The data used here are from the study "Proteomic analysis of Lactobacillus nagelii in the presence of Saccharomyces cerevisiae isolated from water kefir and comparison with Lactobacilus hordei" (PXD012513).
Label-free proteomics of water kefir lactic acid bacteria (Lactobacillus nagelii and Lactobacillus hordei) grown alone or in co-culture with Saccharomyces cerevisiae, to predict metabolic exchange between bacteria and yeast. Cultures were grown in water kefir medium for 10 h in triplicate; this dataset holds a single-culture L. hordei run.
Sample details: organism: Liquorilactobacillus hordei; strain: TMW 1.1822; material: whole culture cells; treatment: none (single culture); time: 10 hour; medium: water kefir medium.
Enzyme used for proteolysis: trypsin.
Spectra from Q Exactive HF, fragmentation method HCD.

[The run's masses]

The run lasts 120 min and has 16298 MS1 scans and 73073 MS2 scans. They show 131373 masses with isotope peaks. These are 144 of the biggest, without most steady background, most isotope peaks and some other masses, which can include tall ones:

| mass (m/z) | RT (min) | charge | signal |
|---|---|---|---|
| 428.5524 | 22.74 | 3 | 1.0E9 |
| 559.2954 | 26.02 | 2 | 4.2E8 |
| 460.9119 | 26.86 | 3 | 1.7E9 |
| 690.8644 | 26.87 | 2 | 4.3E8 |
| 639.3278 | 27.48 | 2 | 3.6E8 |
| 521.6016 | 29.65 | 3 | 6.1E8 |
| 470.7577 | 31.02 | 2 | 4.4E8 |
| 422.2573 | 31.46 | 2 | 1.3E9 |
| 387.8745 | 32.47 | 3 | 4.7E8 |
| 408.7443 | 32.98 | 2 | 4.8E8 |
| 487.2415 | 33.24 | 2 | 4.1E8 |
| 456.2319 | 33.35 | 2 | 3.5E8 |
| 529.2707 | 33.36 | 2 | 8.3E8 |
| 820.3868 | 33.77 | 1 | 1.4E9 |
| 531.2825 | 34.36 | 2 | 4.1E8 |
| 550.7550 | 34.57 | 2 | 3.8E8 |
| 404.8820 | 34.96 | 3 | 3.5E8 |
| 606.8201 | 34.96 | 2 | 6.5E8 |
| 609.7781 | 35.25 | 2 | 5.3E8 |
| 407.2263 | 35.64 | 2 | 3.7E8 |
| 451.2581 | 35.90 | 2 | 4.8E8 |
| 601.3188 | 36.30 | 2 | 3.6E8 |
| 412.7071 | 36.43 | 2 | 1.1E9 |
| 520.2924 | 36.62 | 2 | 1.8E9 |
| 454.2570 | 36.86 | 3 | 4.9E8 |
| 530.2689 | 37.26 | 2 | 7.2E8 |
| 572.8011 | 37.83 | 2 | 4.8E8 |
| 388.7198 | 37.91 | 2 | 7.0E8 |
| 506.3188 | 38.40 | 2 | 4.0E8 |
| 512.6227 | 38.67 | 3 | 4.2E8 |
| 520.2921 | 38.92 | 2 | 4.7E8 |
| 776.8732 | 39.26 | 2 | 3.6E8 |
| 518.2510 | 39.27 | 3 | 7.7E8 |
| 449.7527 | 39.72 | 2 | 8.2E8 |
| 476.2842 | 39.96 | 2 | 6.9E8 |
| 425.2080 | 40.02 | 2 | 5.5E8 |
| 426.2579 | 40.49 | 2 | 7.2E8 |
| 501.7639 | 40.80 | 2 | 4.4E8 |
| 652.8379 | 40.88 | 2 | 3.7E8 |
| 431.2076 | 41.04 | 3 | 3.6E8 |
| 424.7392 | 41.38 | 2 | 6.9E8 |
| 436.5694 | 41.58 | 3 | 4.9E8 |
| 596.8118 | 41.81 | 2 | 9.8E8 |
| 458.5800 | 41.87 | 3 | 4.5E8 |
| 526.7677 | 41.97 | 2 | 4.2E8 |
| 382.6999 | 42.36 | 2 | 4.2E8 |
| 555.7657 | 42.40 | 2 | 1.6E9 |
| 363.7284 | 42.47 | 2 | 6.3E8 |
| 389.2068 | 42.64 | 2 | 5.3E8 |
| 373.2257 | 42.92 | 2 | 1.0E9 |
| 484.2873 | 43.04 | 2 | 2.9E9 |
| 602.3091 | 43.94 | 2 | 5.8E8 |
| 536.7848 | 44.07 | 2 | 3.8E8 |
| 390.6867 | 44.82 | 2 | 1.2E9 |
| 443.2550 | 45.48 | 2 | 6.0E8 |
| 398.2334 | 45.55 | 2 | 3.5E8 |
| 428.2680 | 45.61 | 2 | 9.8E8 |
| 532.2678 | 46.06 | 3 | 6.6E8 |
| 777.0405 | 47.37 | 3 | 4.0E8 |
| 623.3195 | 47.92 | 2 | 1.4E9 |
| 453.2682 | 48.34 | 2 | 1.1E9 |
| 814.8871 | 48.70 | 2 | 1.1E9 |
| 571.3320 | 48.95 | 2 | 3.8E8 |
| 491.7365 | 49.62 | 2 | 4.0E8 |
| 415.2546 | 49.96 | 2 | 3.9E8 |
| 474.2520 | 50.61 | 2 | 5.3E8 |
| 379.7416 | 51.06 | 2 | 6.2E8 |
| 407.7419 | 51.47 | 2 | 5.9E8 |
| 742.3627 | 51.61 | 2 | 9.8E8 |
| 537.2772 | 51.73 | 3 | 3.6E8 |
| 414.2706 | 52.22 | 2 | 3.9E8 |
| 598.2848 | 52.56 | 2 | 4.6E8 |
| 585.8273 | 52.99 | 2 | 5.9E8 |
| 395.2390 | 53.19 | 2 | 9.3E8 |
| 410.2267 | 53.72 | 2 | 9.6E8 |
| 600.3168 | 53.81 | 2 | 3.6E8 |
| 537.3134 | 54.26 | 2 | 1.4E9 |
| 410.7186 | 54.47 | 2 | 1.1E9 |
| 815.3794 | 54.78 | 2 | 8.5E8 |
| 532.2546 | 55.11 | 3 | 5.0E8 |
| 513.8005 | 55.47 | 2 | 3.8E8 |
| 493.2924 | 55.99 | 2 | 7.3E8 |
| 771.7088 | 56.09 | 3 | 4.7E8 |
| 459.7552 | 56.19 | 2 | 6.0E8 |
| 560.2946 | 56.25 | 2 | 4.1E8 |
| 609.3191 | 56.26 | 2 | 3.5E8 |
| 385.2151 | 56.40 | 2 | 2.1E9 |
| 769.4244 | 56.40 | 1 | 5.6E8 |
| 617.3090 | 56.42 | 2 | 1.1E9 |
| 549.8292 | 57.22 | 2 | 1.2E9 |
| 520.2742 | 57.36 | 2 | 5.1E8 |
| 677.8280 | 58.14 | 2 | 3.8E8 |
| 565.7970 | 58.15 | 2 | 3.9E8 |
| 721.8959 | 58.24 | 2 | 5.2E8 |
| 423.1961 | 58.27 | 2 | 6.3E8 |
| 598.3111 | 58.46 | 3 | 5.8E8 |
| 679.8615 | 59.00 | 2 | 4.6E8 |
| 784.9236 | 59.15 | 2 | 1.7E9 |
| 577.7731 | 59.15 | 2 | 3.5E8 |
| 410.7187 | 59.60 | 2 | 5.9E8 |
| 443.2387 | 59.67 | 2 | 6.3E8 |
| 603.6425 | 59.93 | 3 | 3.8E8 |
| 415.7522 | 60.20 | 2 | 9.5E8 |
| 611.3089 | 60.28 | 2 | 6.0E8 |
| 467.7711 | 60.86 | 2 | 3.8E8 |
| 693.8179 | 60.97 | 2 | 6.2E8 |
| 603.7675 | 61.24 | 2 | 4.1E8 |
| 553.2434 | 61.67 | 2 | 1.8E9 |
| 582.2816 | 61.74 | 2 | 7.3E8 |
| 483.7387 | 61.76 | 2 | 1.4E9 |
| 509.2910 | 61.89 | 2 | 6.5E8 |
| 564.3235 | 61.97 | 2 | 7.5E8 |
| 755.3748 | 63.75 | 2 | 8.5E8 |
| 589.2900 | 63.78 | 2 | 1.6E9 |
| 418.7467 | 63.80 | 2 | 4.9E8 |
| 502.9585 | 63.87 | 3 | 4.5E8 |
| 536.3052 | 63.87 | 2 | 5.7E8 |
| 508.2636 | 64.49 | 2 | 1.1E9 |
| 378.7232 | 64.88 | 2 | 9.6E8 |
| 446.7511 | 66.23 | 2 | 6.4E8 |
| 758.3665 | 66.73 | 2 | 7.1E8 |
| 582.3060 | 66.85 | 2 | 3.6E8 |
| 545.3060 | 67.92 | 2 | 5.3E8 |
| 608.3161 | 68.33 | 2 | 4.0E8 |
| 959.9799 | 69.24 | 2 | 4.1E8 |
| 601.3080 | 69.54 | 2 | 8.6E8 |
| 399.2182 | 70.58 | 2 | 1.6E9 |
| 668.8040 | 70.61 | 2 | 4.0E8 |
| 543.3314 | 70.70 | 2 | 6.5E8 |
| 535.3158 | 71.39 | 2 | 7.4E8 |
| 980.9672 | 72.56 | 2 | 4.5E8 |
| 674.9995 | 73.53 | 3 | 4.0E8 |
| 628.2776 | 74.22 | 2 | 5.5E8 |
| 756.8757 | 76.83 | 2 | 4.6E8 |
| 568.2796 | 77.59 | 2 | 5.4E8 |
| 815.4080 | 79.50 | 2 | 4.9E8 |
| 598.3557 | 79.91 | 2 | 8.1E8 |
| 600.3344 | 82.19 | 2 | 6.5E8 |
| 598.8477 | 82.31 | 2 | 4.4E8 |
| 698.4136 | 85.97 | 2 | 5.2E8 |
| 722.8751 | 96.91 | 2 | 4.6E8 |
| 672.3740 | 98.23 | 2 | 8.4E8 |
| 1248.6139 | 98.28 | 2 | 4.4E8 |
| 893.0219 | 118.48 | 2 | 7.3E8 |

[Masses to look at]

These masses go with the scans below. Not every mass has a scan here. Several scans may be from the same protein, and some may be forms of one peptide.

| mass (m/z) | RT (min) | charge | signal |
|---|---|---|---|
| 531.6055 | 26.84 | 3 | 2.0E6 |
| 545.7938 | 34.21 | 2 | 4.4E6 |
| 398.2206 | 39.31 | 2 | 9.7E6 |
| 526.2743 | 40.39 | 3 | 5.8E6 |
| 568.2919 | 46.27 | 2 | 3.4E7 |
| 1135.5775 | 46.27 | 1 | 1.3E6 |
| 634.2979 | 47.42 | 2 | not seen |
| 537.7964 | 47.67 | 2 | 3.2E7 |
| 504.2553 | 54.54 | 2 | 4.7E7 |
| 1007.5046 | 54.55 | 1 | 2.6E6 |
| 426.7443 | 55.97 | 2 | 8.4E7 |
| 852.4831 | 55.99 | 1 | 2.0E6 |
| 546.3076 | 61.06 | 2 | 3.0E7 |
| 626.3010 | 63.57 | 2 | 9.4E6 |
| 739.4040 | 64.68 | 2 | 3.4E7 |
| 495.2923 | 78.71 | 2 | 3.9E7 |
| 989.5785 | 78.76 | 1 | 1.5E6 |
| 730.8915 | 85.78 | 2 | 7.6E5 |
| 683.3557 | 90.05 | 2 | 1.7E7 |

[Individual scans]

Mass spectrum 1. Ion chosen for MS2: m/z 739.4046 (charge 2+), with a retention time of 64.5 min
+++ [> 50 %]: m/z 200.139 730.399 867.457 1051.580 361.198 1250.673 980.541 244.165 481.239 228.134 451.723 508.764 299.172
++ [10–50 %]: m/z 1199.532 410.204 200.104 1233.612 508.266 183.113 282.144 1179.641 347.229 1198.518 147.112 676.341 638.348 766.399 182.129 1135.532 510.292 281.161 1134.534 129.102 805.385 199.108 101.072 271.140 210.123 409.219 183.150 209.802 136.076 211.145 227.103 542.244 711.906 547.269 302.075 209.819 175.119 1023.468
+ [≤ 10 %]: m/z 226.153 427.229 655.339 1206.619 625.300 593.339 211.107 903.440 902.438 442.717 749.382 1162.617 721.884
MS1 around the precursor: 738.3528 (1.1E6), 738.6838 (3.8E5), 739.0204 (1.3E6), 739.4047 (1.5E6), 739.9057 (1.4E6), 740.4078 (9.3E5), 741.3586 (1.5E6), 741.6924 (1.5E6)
Peptide matches:
  QVAQALTQQYSLK (prob. 99%)
Labelled peaks: 101.072 -> a1+; 129.102 -> y1-H2O+; 136.076 -> immonium Y; 147.112 -> y1+; 200.104 -> int. AQ; 200.139 -> a2+; 210.123 -> b2-H2O+; 211.107 -> b2-NH3+; 228.134 -> b2+; 271.140 -> int. AQA; 281.161 -> b3-H2O+; 282.144 -> b3-NH3+; 299.172 -> b3+; 347.229 -> y3+; 409.219 -> b4-H2O+; 410.204 -> b4-NH3+; 427.229 -> b4+; 481.239 -> b5-NH3+; 510.292 -> y4+; 593.339 -> b6-H2O+; 638.348 -> y5+; 730.399 -> prec-H2O++; 749.382 -> y6-NH3+; 867.457 -> y7+; 980.541 -> y8+; 1051.580 -> y9+; 1162.617 -> y10-NH3+; 1179.641 -> y10+; 1250.673 -> y11+

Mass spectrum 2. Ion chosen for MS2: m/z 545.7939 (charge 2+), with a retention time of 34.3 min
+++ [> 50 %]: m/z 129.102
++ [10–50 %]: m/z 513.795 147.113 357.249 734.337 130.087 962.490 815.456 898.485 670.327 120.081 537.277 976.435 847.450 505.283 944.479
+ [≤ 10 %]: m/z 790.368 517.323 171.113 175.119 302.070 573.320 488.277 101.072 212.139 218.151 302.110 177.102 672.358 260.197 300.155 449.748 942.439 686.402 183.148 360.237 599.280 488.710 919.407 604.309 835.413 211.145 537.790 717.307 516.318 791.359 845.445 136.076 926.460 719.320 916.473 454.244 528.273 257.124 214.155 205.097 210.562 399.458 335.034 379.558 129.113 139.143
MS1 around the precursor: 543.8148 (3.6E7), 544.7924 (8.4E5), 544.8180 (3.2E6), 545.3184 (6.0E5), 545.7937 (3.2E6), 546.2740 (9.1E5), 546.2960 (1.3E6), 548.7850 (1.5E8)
Peptide matches:
  KM(ox)ELSEPIK (prob. 99%)
Labelled peaks: 129.102 -> y1-H2O+; 130.087 -> y1-NH3+; 147.113 -> y1+; 212.139 -> b2-CH4SO+; 260.197 -> y2+; 357.249 -> y3+; 513.795 -> prec-CH4SO++; 537.277 -> prec-NH3++; 573.320 -> y5+; 686.402 -> y6+; 717.307 -> b6-NH3+; 734.337 -> b6+; 815.456 -> y7+; 898.485 -> y8-CH4SO+; 926.460 -> b8-H2O+; 944.479 -> b8+; 962.490 -> y8+

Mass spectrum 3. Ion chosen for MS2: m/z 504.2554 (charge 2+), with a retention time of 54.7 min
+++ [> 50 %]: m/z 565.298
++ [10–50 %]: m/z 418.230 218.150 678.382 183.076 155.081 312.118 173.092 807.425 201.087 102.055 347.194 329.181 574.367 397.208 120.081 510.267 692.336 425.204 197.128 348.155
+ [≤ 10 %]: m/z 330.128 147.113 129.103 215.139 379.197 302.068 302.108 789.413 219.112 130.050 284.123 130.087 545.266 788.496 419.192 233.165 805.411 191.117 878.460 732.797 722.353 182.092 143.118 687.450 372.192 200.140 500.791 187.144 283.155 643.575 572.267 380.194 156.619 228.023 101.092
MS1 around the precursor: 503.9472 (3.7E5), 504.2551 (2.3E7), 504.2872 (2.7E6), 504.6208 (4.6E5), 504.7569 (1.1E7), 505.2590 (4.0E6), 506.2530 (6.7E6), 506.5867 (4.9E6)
Peptide matches:
  EAEIFAEAK (prob. 99%)
Labelled peaks: 102.055 -> a1+; 120.081 -> immonium F; 129.103 -> y1-H2O+; 130.087 -> y1-NH3+; 147.113 -> y1+; 173.092 -> a2+; 183.076 -> b2-H2O+; 191.117 -> int. FA-CO; 200.140 -> y2-H2O+; 201.087 -> b2+; 218.150 -> y2+; 219.112 -> int. FA; 283.155 -> y5++; 312.118 -> b3-H2O+; 329.181 -> y3-H2O+; 330.128 -> b3+; 347.194 -> y3+; 348.155 -> int. FAE; 418.230 -> y4+; 419.192 -> int. FAEA; 425.204 -> b4-H2O+; 565.298 -> y5+; 572.267 -> b5-H2O+; 678.382 -> y6+; 789.413 -> y7-H2O+; 807.425 -> y7+; 878.460 -> y8+

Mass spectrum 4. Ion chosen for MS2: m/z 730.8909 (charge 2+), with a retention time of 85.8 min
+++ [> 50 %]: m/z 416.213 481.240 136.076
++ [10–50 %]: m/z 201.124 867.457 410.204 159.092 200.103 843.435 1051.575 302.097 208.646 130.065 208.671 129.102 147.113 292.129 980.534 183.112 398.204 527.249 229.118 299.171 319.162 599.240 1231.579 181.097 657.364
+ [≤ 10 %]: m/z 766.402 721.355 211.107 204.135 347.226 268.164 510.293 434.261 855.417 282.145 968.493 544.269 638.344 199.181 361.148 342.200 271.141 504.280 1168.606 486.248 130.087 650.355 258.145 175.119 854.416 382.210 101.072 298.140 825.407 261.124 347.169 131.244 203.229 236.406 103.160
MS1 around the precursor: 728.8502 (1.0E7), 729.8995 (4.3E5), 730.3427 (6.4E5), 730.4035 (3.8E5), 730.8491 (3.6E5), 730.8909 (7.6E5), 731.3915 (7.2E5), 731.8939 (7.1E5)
Relative to scan 1, this peptide measures about 17.03 Da lighter. Shared peaks include that scan's y1+, y3+, y4+, y5+, y7+, y8+ and y9+. Moved by the same mass: scan 1's b2+ to 211.107, b3+ to 282.145, b4+ to 410.204.
Peptide matches:
  (pyro)-QVAQALTQQYSLK (prob. 99%)
Labelled peaks: 101.072 -> immonium Q; 129.102 -> y1-H2O+; 130.087 -> y1-NH3+; 136.076 -> immonium Y; 147.113 -> y1+; 183.112 -> a2+; 211.107 -> b2+; 271.141 -> int. AQA; 282.145 -> b3+; 299.171 -> int. VAQ; 347.226 -> y3+; 382.210 -> a4+; 410.204 -> b4+; 481.240 -> b5+; 510.293 -> y4+; 638.344 -> y5+; 766.402 -> y6+; 867.457 -> y7+; 980.534 -> y8+; 1051.575 -> y9+

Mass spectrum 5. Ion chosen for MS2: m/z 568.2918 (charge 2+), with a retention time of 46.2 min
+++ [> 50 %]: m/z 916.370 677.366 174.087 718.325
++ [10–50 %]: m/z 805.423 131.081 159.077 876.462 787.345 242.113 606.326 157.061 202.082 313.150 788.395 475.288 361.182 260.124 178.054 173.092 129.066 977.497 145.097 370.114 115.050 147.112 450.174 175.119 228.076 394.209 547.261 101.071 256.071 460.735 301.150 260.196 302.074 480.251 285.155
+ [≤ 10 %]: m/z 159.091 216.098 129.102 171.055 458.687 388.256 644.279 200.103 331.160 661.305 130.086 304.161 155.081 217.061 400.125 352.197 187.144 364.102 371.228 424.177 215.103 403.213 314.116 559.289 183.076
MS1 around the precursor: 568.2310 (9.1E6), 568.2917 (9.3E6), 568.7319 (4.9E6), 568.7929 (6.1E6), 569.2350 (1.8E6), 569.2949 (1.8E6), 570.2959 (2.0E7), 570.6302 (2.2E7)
Peptide matches:
  SATAQAMSQLK (prob. 99%)
Labelled peaks: 101.071 -> immonium Q; 129.102 -> y1-H2O+; 130.086 -> y1-NH3+; 131.081 -> a2+; 145.097 -> int. AT-CO; 147.112 -> y1+; 155.081 -> int. AT-H2O; 159.077 -> b2+; 173.092 -> int. AT; 200.103 -> int. AQ; 216.098 -> int. SQ; 242.113 -> b3-H2O+; 260.124 -> b3+; 260.196 -> y2+; 301.150 -> int. TAQ; 313.150 -> b4-H2O+; 331.160 -> b4+; 371.228 -> y3-NH3+; 388.256 -> y3+; 394.209 -> y7-H2O++; 403.213 -> y7++; 475.288 -> y4+; 480.251 -> y9-H2O++; 559.289 -> prec-H2O++; 606.326 -> y5+; 644.279 -> b7-NH3+; 661.305 -> b7+; 677.366 -> y6+; 788.395 -> y7-NH3+; 805.423 -> y7+; 876.462 -> y8+; 977.497 -> y9+

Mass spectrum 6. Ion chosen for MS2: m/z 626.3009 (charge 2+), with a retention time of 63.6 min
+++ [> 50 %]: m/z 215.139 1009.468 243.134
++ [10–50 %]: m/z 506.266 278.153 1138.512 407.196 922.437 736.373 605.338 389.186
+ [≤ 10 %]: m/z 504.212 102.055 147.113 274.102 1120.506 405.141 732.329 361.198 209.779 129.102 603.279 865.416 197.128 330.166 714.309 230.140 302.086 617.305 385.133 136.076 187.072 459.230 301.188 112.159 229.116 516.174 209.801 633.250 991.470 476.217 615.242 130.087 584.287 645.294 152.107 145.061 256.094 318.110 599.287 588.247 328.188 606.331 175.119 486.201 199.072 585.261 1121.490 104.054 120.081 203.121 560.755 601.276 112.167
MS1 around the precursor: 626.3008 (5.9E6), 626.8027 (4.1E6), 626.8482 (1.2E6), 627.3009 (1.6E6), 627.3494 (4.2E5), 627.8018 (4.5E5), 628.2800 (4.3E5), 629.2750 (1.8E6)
Peptide matches:
  LESGEMVVEMK (prob. 99%)
Labelled peaks: 102.055 -> immonium E; 104.054 -> immonium M; 129.102 -> y1-H2O+; 130.087 -> y1-NH3+; 145.061 -> int. SG; 147.113 -> y1+; 187.072 -> int. GE; 215.139 -> a2+; 229.116 -> int. VE; 243.134 -> b2+; 256.094 -> int. ESG-H2O; 274.102 -> int. ESG; 278.153 -> y2+; 318.110 -> int. GEM; 328.188 -> int. VVE; 330.166 -> b3+; 389.186 -> y3-H2O+; 405.141 -> int. SGEM; 407.196 -> y3+; 459.230 -> int. EMVV; 506.266 -> y4+; 560.755 -> y10-H2O++; 605.338 -> y5+; 736.373 -> y6+; 865.416 -> y7+; 922.437 -> y8+; 1009.468 -> y9+; 1120.506 -> y10-H2O+; 1121.490 -> y10-NH3+; 1138.512 -> y10+

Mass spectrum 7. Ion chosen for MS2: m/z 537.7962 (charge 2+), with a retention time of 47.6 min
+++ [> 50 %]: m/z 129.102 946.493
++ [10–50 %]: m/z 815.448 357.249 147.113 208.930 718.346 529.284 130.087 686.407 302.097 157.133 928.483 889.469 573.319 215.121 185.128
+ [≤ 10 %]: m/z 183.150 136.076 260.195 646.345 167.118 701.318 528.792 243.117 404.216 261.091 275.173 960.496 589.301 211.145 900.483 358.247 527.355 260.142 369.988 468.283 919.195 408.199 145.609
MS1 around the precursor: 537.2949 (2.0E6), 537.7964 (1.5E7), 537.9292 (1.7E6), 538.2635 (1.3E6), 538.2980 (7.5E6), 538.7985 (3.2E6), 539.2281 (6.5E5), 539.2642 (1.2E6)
Relative to scan 2, the neutral mass is about 16.00 Da lighter. Shared peaks include scan 2's y1+, y2+, y3+, y5+, y6+ and y7+. Moved by the same mass: that scan's b6+ to 718.346, b8+ to 928.483, y8+ to 946.493.
Peptide matches:
  KMELSEPIK (prob. 99%)
Labelled peaks: 129.102 -> y1-H2O+; 130.087 -> y1-NH3+; 147.113 -> y1+; 183.150 -> int. PI-CO; 211.145 -> int. PI; 243.117 -> b2-NH3+; 260.142 -> b2+; 260.195 -> y2+; 261.091 -> int. ME; 357.249 -> y3+; 408.199 -> b7++; 468.283 -> y4-H2O+; 528.792 -> prec-H2O++; 529.284 -> prec-NH3++; 573.319 -> y5+; 589.301 -> b5+; 686.407 -> y6+; 701.318 -> b6-NH3+; 718.346 -> b6+; 815.448 -> y7+; 900.483 -> a8+; 928.483 -> b8+; 946.493 -> y8+

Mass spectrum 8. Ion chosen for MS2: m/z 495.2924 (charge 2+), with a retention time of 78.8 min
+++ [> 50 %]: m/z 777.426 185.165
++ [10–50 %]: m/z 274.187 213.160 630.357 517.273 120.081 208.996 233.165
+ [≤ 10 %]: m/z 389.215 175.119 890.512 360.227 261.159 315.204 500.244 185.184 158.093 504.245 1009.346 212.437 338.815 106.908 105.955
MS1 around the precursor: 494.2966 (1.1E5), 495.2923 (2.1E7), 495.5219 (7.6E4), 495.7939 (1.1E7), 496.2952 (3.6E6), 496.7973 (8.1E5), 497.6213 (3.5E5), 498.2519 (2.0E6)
Peptide matches:
  VIFLQDVR (prob. 99%)
Labelled peaks: 120.081 -> immonium F; 158.093 -> y1-NH3+; 175.119 -> y1+; 185.165 -> a2+; 213.160 -> b2+; 233.165 -> int. IF-CO; 261.159 -> int. IF; 274.187 -> y2+; 360.227 -> b3+; 389.215 -> y3+; 500.244 -> y4-NH3+; 504.245 -> int. FLQD; 517.273 -> y4+; 630.357 -> y5+; 777.426 -> y6+; 890.512 -> y7+

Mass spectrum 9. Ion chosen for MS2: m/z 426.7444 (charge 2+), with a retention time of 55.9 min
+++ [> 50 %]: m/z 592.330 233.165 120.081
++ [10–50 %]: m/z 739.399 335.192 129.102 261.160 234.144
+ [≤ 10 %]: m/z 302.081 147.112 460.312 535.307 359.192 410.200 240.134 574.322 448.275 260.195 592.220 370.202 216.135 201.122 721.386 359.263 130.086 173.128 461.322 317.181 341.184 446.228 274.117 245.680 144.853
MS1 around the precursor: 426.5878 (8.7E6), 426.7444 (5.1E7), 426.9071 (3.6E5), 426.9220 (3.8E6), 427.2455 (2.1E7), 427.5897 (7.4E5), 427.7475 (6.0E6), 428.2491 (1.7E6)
Peptide matches:
  LFGSITSK (prob. 99%)
Labelled peaks: 120.081 -> immonium F; 129.102 -> y1-H2O+; 130.086 -> y1-NH3+; 147.112 -> y1+; 173.128 -> int. SI-CO; 201.122 -> int. SI; 216.135 -> y2-H2O+; 233.165 -> a2+; 234.144 -> y2+; 261.160 -> b2+; 317.181 -> y3-H2O+; 335.192 -> y3+; 359.192 -> int. GSIT; 370.202 -> y7++; 448.275 -> y4+; 535.307 -> y5+; 574.322 -> y6-H2O+; 592.330 -> y6+; 721.386 -> y7-H2O+; 739.399 -> y7+

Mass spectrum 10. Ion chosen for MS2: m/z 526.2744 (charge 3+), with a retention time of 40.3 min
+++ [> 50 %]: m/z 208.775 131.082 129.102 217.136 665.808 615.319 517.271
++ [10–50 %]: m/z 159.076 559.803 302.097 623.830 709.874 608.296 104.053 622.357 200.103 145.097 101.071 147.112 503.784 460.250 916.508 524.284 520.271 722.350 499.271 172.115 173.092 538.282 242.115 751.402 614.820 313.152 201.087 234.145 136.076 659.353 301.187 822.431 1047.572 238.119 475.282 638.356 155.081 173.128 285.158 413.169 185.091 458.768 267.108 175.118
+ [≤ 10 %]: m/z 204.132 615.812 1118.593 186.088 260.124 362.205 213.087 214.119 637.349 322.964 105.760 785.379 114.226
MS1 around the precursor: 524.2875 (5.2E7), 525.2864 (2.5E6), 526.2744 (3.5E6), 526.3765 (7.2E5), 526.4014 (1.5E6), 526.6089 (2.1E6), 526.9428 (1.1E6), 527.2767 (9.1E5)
Against scan 5, the neutral mass is about 441.23 Da heavier. Recurring here: that scan's b2+, b3+ and y1+. Moved by the same mass, divided by the ion's charge: scan 5's y4+ to 916.508 (y8+ here), y5+ to 1047.572 (y9+ here), y6+ to 1118.593 (y10+ here), y7++ to 623.830 (y11++ here).
Peptide matches:
  SATAQAMSQLKGQQK (prob. 99%)
Labelled peaks: 101.071 -> immonium Q; 104.053 -> immonium M; 129.102 -> y1-H2O+; 131.082 -> a2+; 147.112 -> y1+; 159.076 -> b2+; 242.115 -> b3-H2O+; 260.124 -> b3+; 313.152 -> b4-H2O+; 458.768 -> y8++; 460.250 -> y4+; 520.271 -> prec-H2O+++; 524.284 -> y9++; 559.803 -> y10++; 614.820 -> y11-H2O++; 615.319 -> y11-NH3++; 623.830 -> y11++; 659.353 -> y12++; 709.874 -> y13++; 916.508 -> y8+; 1047.572 -> y9+; 1118.593 -> y10+

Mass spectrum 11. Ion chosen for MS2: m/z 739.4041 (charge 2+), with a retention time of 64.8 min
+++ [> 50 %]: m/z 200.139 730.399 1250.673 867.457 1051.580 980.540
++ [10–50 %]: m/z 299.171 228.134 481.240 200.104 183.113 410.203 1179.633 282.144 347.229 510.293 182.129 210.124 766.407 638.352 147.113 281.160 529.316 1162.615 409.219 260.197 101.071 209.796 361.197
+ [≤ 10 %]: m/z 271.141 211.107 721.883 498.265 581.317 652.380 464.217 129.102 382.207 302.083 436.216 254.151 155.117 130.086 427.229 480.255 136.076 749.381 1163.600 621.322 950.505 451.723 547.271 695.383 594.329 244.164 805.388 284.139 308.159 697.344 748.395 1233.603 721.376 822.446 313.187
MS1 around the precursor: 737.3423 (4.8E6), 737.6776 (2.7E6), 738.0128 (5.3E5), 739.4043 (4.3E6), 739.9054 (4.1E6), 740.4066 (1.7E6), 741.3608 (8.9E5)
Same precursor as scan 1 and at about the same time. Shared peaks include that scan's y3+, y4+, y5+, y7+, y8+, y9+, y10+ and y11+.
Peptide matches:
  QVAQALTQQYSLK (prob. 99%)
Labelled peaks: 101.071 -> a1+; 129.102 -> y1-H2O+; 130.086 -> y1-NH3+; 136.076 -> immonium Y; 147.113 -> y1+; 200.104 -> int. AQ; 200.139 -> a2+; 210.124 -> b2-H2O+; 211.107 -> b2-NH3+; 228.134 -> b2+; 260.197 -> y2+; 271.141 -> int. AQA; 281.160 -> b3-H2O+; 282.144 -> b3-NH3+; 299.171 -> b3+; 313.187 -> int. QAL; 347.229 -> y3+; 409.219 -> b4-H2O+; 410.203 -> b4-NH3+; 427.229 -> b4+; 480.255 -> b5-H2O+; 481.240 -> b5-NH3+; 498.265 -> b5+; 510.293 -> y4+; 581.317 -> y10-H2O++; 594.329 -> b6-NH3+; 621.322 -> y5-NH3+; 638.352 -> y5+; 730.399 -> prec-H2O++; 748.395 -> y6-H2O+; 749.381 -> y6-NH3+; 766.407 -> y6+; 822.446 -> b8-H2O+; 867.457 -> y7+; 950.505 -> b9-H2O+; 980.540 -> y8+; 1051.580 -> y9+; 1162.615 -> y10-NH3+; 1179.633 -> y10+; 1250.673 -> y11+

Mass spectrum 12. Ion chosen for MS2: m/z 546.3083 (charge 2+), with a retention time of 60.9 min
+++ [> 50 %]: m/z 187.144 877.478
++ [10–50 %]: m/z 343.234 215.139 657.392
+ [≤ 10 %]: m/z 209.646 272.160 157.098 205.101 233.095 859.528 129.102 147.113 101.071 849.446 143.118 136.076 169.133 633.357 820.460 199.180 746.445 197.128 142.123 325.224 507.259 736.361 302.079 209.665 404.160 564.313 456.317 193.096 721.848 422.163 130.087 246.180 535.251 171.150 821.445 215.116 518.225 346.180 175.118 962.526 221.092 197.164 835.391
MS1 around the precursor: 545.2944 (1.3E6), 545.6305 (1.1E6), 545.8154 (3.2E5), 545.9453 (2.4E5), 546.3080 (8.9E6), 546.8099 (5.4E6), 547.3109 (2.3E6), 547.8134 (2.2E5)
Peptide matches:
  TLGYSNIPVK (prob. 99%)
Labelled peaks: 129.102 -> y1-H2O+; 130.087 -> y1-NH3+; 136.076 -> immonium Y; 147.113 -> y1+; 187.144 -> a2+; 193.096 -> int. GY-CO; 197.128 -> b2-H2O+; 215.139 -> b2+; 221.092 -> int. GY; 246.180 -> y2+; 272.160 -> b3+; 325.224 -> y3-H2O+; 343.234 -> y3+; 456.317 -> y4+; 657.392 -> y6+; 820.460 -> y7+; 877.478 -> y8+
Probable second peptide in the scan: TMLIVNTATK/2 at m/z 546.31, with 233.095 -> b2+; 346.180 -> b3+; 633.357 -> y6+; 746.445 -> y7+; 859.528 -> y8+

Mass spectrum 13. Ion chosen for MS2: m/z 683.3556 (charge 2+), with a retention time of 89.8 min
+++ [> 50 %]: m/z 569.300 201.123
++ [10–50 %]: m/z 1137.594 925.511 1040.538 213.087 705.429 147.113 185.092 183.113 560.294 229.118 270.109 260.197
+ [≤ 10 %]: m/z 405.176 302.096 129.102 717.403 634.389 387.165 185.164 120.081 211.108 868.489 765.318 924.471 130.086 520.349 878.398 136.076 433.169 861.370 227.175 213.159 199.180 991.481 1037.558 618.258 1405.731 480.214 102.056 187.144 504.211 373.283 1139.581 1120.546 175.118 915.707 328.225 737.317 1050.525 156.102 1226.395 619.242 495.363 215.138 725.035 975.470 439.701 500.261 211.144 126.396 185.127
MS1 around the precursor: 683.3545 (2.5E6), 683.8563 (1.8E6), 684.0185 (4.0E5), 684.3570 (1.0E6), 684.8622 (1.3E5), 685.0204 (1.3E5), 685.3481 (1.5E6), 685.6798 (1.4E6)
Peptide matches:
  EVPDGYANFLIK (prob. 99%)
Labelled peaks: 102.056 -> a1+; 120.081 -> immonium F; 129.102 -> y1-H2O+; 130.086 -> y1-NH3+; 136.076 -> immonium Y; 147.113 -> y1+; 185.092 -> int. PD-CO; 199.180 -> int. LI-CO; 201.123 -> a2+; 211.108 -> b2-H2O+; 213.087 -> int. PD; 227.175 -> int. LI; 229.118 -> b2+; 260.197 -> y2+; 270.109 -> int. PDG; 373.283 -> y3+; 433.169 -> int. PDGY; 504.211 -> int. PDGYA; 520.349 -> y4+; 560.294 -> y10-H2O++; 569.300 -> y10++; 634.389 -> y5+; 705.429 -> y6+; 868.489 -> y7+; 925.511 -> y8+; 1040.538 -> y9+; 1137.594 -> y10+

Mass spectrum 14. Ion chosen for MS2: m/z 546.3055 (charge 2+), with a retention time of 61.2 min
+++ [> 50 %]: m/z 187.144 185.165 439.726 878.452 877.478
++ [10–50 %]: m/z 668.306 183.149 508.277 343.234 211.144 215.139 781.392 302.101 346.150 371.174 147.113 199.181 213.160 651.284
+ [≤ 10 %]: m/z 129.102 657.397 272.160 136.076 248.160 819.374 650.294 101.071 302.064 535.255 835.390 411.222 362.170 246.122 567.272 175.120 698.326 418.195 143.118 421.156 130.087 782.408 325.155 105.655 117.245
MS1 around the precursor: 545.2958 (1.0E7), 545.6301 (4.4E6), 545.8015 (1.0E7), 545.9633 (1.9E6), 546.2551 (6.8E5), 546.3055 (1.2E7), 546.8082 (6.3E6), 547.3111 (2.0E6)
Peptide matches:
  VIPIC(cam)PYTK with an M+1 precursor (prob. 90%)
Labelled peaks: 129.102 -> y1-H2O+; 130.087 -> y1-NH3+; 136.076 -> immonium Y; 147.113 -> y1+; 183.149 -> int. IP-CO; 185.165 -> a2+; 211.144 -> int. IP; 213.160 -> b2+; 248.160 -> y2+; 362.170 -> int. PYT; 371.174 -> int. PIC(cam); 411.222 -> y3+; 421.156 -> int. C(cam)PY; 439.726 -> y7++; 508.277 -> y4+; 650.294 -> y5-H2O+; 651.284 -> y5-NH3+; 668.306 -> y5+; 781.392 -> y6+
Probable second peptide in the scan: TLGYSNIPVK/2 at m/z 546.31, with 215.139 -> b2+; 272.160 -> b3+; 343.234 -> y3+; 657.397 -> y6+; 877.478 -> y8+

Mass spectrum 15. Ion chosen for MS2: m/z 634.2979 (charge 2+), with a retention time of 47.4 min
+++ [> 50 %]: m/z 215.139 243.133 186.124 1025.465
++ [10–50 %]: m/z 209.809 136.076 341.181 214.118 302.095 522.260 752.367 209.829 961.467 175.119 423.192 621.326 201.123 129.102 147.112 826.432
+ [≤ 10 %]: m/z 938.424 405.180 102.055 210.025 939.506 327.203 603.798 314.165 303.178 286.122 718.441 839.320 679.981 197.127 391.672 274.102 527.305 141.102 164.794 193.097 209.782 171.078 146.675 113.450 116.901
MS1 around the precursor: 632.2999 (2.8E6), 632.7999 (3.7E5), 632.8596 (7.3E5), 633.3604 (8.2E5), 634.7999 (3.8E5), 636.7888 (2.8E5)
Relative to scan 6, the neutral mass is about 15.99 Da heavier. Recurring here: scan 6's b2+ and y1+. Shifted by that mass: scan 6's y3+ to 423.192, y4+ to 522.260, y5+ to 621.326, y6+ to 752.367, y8+ to 938.424.
Peptide matches:
  LESGEMVVEM(ox)K (prob. 99%)
Labelled peaks: 102.055 -> immonium E; 129.102 -> y1-H2O+; 147.112 -> y1+; 215.139 -> a2+; 243.133 -> b2+; 274.102 -> int. ESG; 405.180 -> y3-H2O+; 423.192 -> y3+; 522.260 -> y4+; 621.326 -> y5+; 752.367 -> y6+; 938.424 -> y8+; 961.467 -> y9-CH4SO+; 1025.465 -> y9+

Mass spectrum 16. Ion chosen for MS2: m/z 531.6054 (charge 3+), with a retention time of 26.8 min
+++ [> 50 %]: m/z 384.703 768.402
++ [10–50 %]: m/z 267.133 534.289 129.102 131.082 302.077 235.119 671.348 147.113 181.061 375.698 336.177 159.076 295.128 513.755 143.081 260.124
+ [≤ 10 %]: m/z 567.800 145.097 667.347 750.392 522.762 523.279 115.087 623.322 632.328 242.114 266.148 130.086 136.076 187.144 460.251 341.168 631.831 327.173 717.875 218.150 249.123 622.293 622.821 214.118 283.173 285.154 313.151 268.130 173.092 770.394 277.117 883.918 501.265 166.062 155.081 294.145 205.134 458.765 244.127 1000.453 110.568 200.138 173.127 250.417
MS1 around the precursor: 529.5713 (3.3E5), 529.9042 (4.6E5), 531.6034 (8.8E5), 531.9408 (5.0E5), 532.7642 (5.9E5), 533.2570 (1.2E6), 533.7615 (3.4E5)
Against scan 10, the neutral mass is about 15.99 Da heavier. The peaks in common include scan 10's b2+, b3+, y1+, y4+ and y8++. Moved by the same mass, divided by the ion's charge: that scan's y10++ to 567.800, y11++ to 631.831, y12++ to 667.347, y13++ to 717.875.
Peptide matches:
  SATAQAM(ox)SQLKGQQK (prob. 99%)
Labelled peaks: 129.102 -> y1-H2O+; 130.086 -> y1-NH3+; 131.082 -> a2+; 147.113 -> y1+; 159.076 -> b2+; 242.114 -> b3-H2O+; 260.124 -> b3+; 313.151 -> b4-H2O+; 458.765 -> y8++; 460.251 -> y4+; 523.279 -> y9-H2O++; 567.800 -> y10++; 622.821 -> y11-H2O++; 623.322 -> y11-NH3++; 631.831 -> y11++; 632.328 -> y11++ M+1; 667.347 -> y12++; 717.875 -> y13++

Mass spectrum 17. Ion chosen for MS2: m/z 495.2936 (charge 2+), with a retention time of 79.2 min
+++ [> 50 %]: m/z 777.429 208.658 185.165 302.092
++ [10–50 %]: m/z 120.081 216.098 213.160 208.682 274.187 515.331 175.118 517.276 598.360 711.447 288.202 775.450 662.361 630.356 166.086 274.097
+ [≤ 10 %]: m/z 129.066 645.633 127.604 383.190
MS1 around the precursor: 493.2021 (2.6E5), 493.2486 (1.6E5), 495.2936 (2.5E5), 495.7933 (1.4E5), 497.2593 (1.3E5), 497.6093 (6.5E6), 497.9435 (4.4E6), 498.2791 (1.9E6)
Same precursor as scan 8 and at about the same time. Recurring here: scan 8's b2+, y1+, y2+, y4+, y5+ and y6+.
Peptide matches:
  VIFLQDVR (prob. 99%)
Labelled peaks: 120.081 -> immonium F; 175.118 -> y1+; 185.165 -> a2+; 213.160 -> b2+; 274.187 -> y2+; 517.276 -> y4+; 630.356 -> y5+; 777.429 -> y6+

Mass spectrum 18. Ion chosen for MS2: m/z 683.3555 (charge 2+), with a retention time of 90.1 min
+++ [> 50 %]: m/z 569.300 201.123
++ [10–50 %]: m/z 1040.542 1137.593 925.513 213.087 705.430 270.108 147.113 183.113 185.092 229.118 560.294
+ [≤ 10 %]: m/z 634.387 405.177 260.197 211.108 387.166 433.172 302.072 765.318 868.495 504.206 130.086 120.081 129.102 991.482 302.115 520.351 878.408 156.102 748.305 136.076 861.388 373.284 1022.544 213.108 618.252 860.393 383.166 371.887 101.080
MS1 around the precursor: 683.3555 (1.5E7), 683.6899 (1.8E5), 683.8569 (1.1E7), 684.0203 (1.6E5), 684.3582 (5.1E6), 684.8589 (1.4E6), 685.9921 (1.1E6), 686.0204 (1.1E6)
Same precursor as scan 13 and at about the same time. Recurring here: scan 13's y4+, y5+, y6+, y7+, y8+, y9+, y10+ and y10++.
Peptide matches:
  EVPDGYANFLIK (prob. 99%)
Labelled peaks: 120.081 -> immonium F; 129.102 -> y1-H2O+; 130.086 -> y1-NH3+; 136.076 -> immonium Y; 147.113 -> y1+; 185.092 -> int. PD-CO; 201.123 -> a2+; 211.108 -> b2-H2O+; 213.087 -> int. PD; 229.118 -> b2+; 260.197 -> y2+; 270.108 -> int. PDG; 373.284 -> y3+; 433.172 -> int. PDGY; 504.206 -> int. PDGYA; 520.351 -> y4+; 560.294 -> y10-H2O++; 569.300 -> y10++; 618.252 -> int. PDGYAN; 634.387 -> y5+; 705.430 -> y6+; 868.495 -> y7+; 925.513 -> y8+; 1040.542 -> y9+; 1137.593 -> y10+

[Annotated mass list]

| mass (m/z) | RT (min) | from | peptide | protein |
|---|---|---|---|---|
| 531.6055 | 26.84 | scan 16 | SATAQAM(ox)SQLKGQQK | rplI |
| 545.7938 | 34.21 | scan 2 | KM(ox)ELSEPIK | rplI |
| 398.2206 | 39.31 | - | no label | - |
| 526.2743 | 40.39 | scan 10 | SATAQAMSQLKGQQK | rplI |
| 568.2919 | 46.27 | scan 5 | SATAQAMSQLK | rplI |
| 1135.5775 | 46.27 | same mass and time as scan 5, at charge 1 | SATAQAMSQLK | rplI |
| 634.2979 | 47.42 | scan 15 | LESGEMVVEM(ox)K | rplI |
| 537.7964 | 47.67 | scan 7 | KMELSEPIK | rplI |
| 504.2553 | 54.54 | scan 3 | EAEIFAEAK | rplI |
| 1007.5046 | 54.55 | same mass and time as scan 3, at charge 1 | EAEIFAEAK | rplI |
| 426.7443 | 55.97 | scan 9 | LFGSITSK | rplI |
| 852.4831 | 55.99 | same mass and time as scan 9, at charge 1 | LFGSITSK | rplI |
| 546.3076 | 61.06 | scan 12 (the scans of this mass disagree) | TLGYSNIPVK | rplI |
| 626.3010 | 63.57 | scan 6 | LESGEMVVEMK | rplI |
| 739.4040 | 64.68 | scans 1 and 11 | QVAQALTQQYSLK | rplI |
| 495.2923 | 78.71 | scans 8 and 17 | VIFLQDVR | rplI |
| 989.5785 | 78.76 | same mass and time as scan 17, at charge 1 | VIFLQDVR | rplI |
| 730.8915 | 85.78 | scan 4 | (pyro)-QVAQALTQQYSLK | rplI |
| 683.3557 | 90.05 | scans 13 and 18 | EVPDGYANFLIK | rplI |

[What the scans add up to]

- Scans 1, 2, 3, 4, 5, 6, 7, 8, 9, 10, 11, 12, 13, 15, 16, 17 and 18: 10 peptides of Large ribosomal subunit protein bL9 (rplI, A0A3Q8C879, Liquorilactobacillus hordei). These scans cover residues 3-10, 20-31, 37-51, 57-65, 71-81, 90-110 and 115-133 of its 149 residues.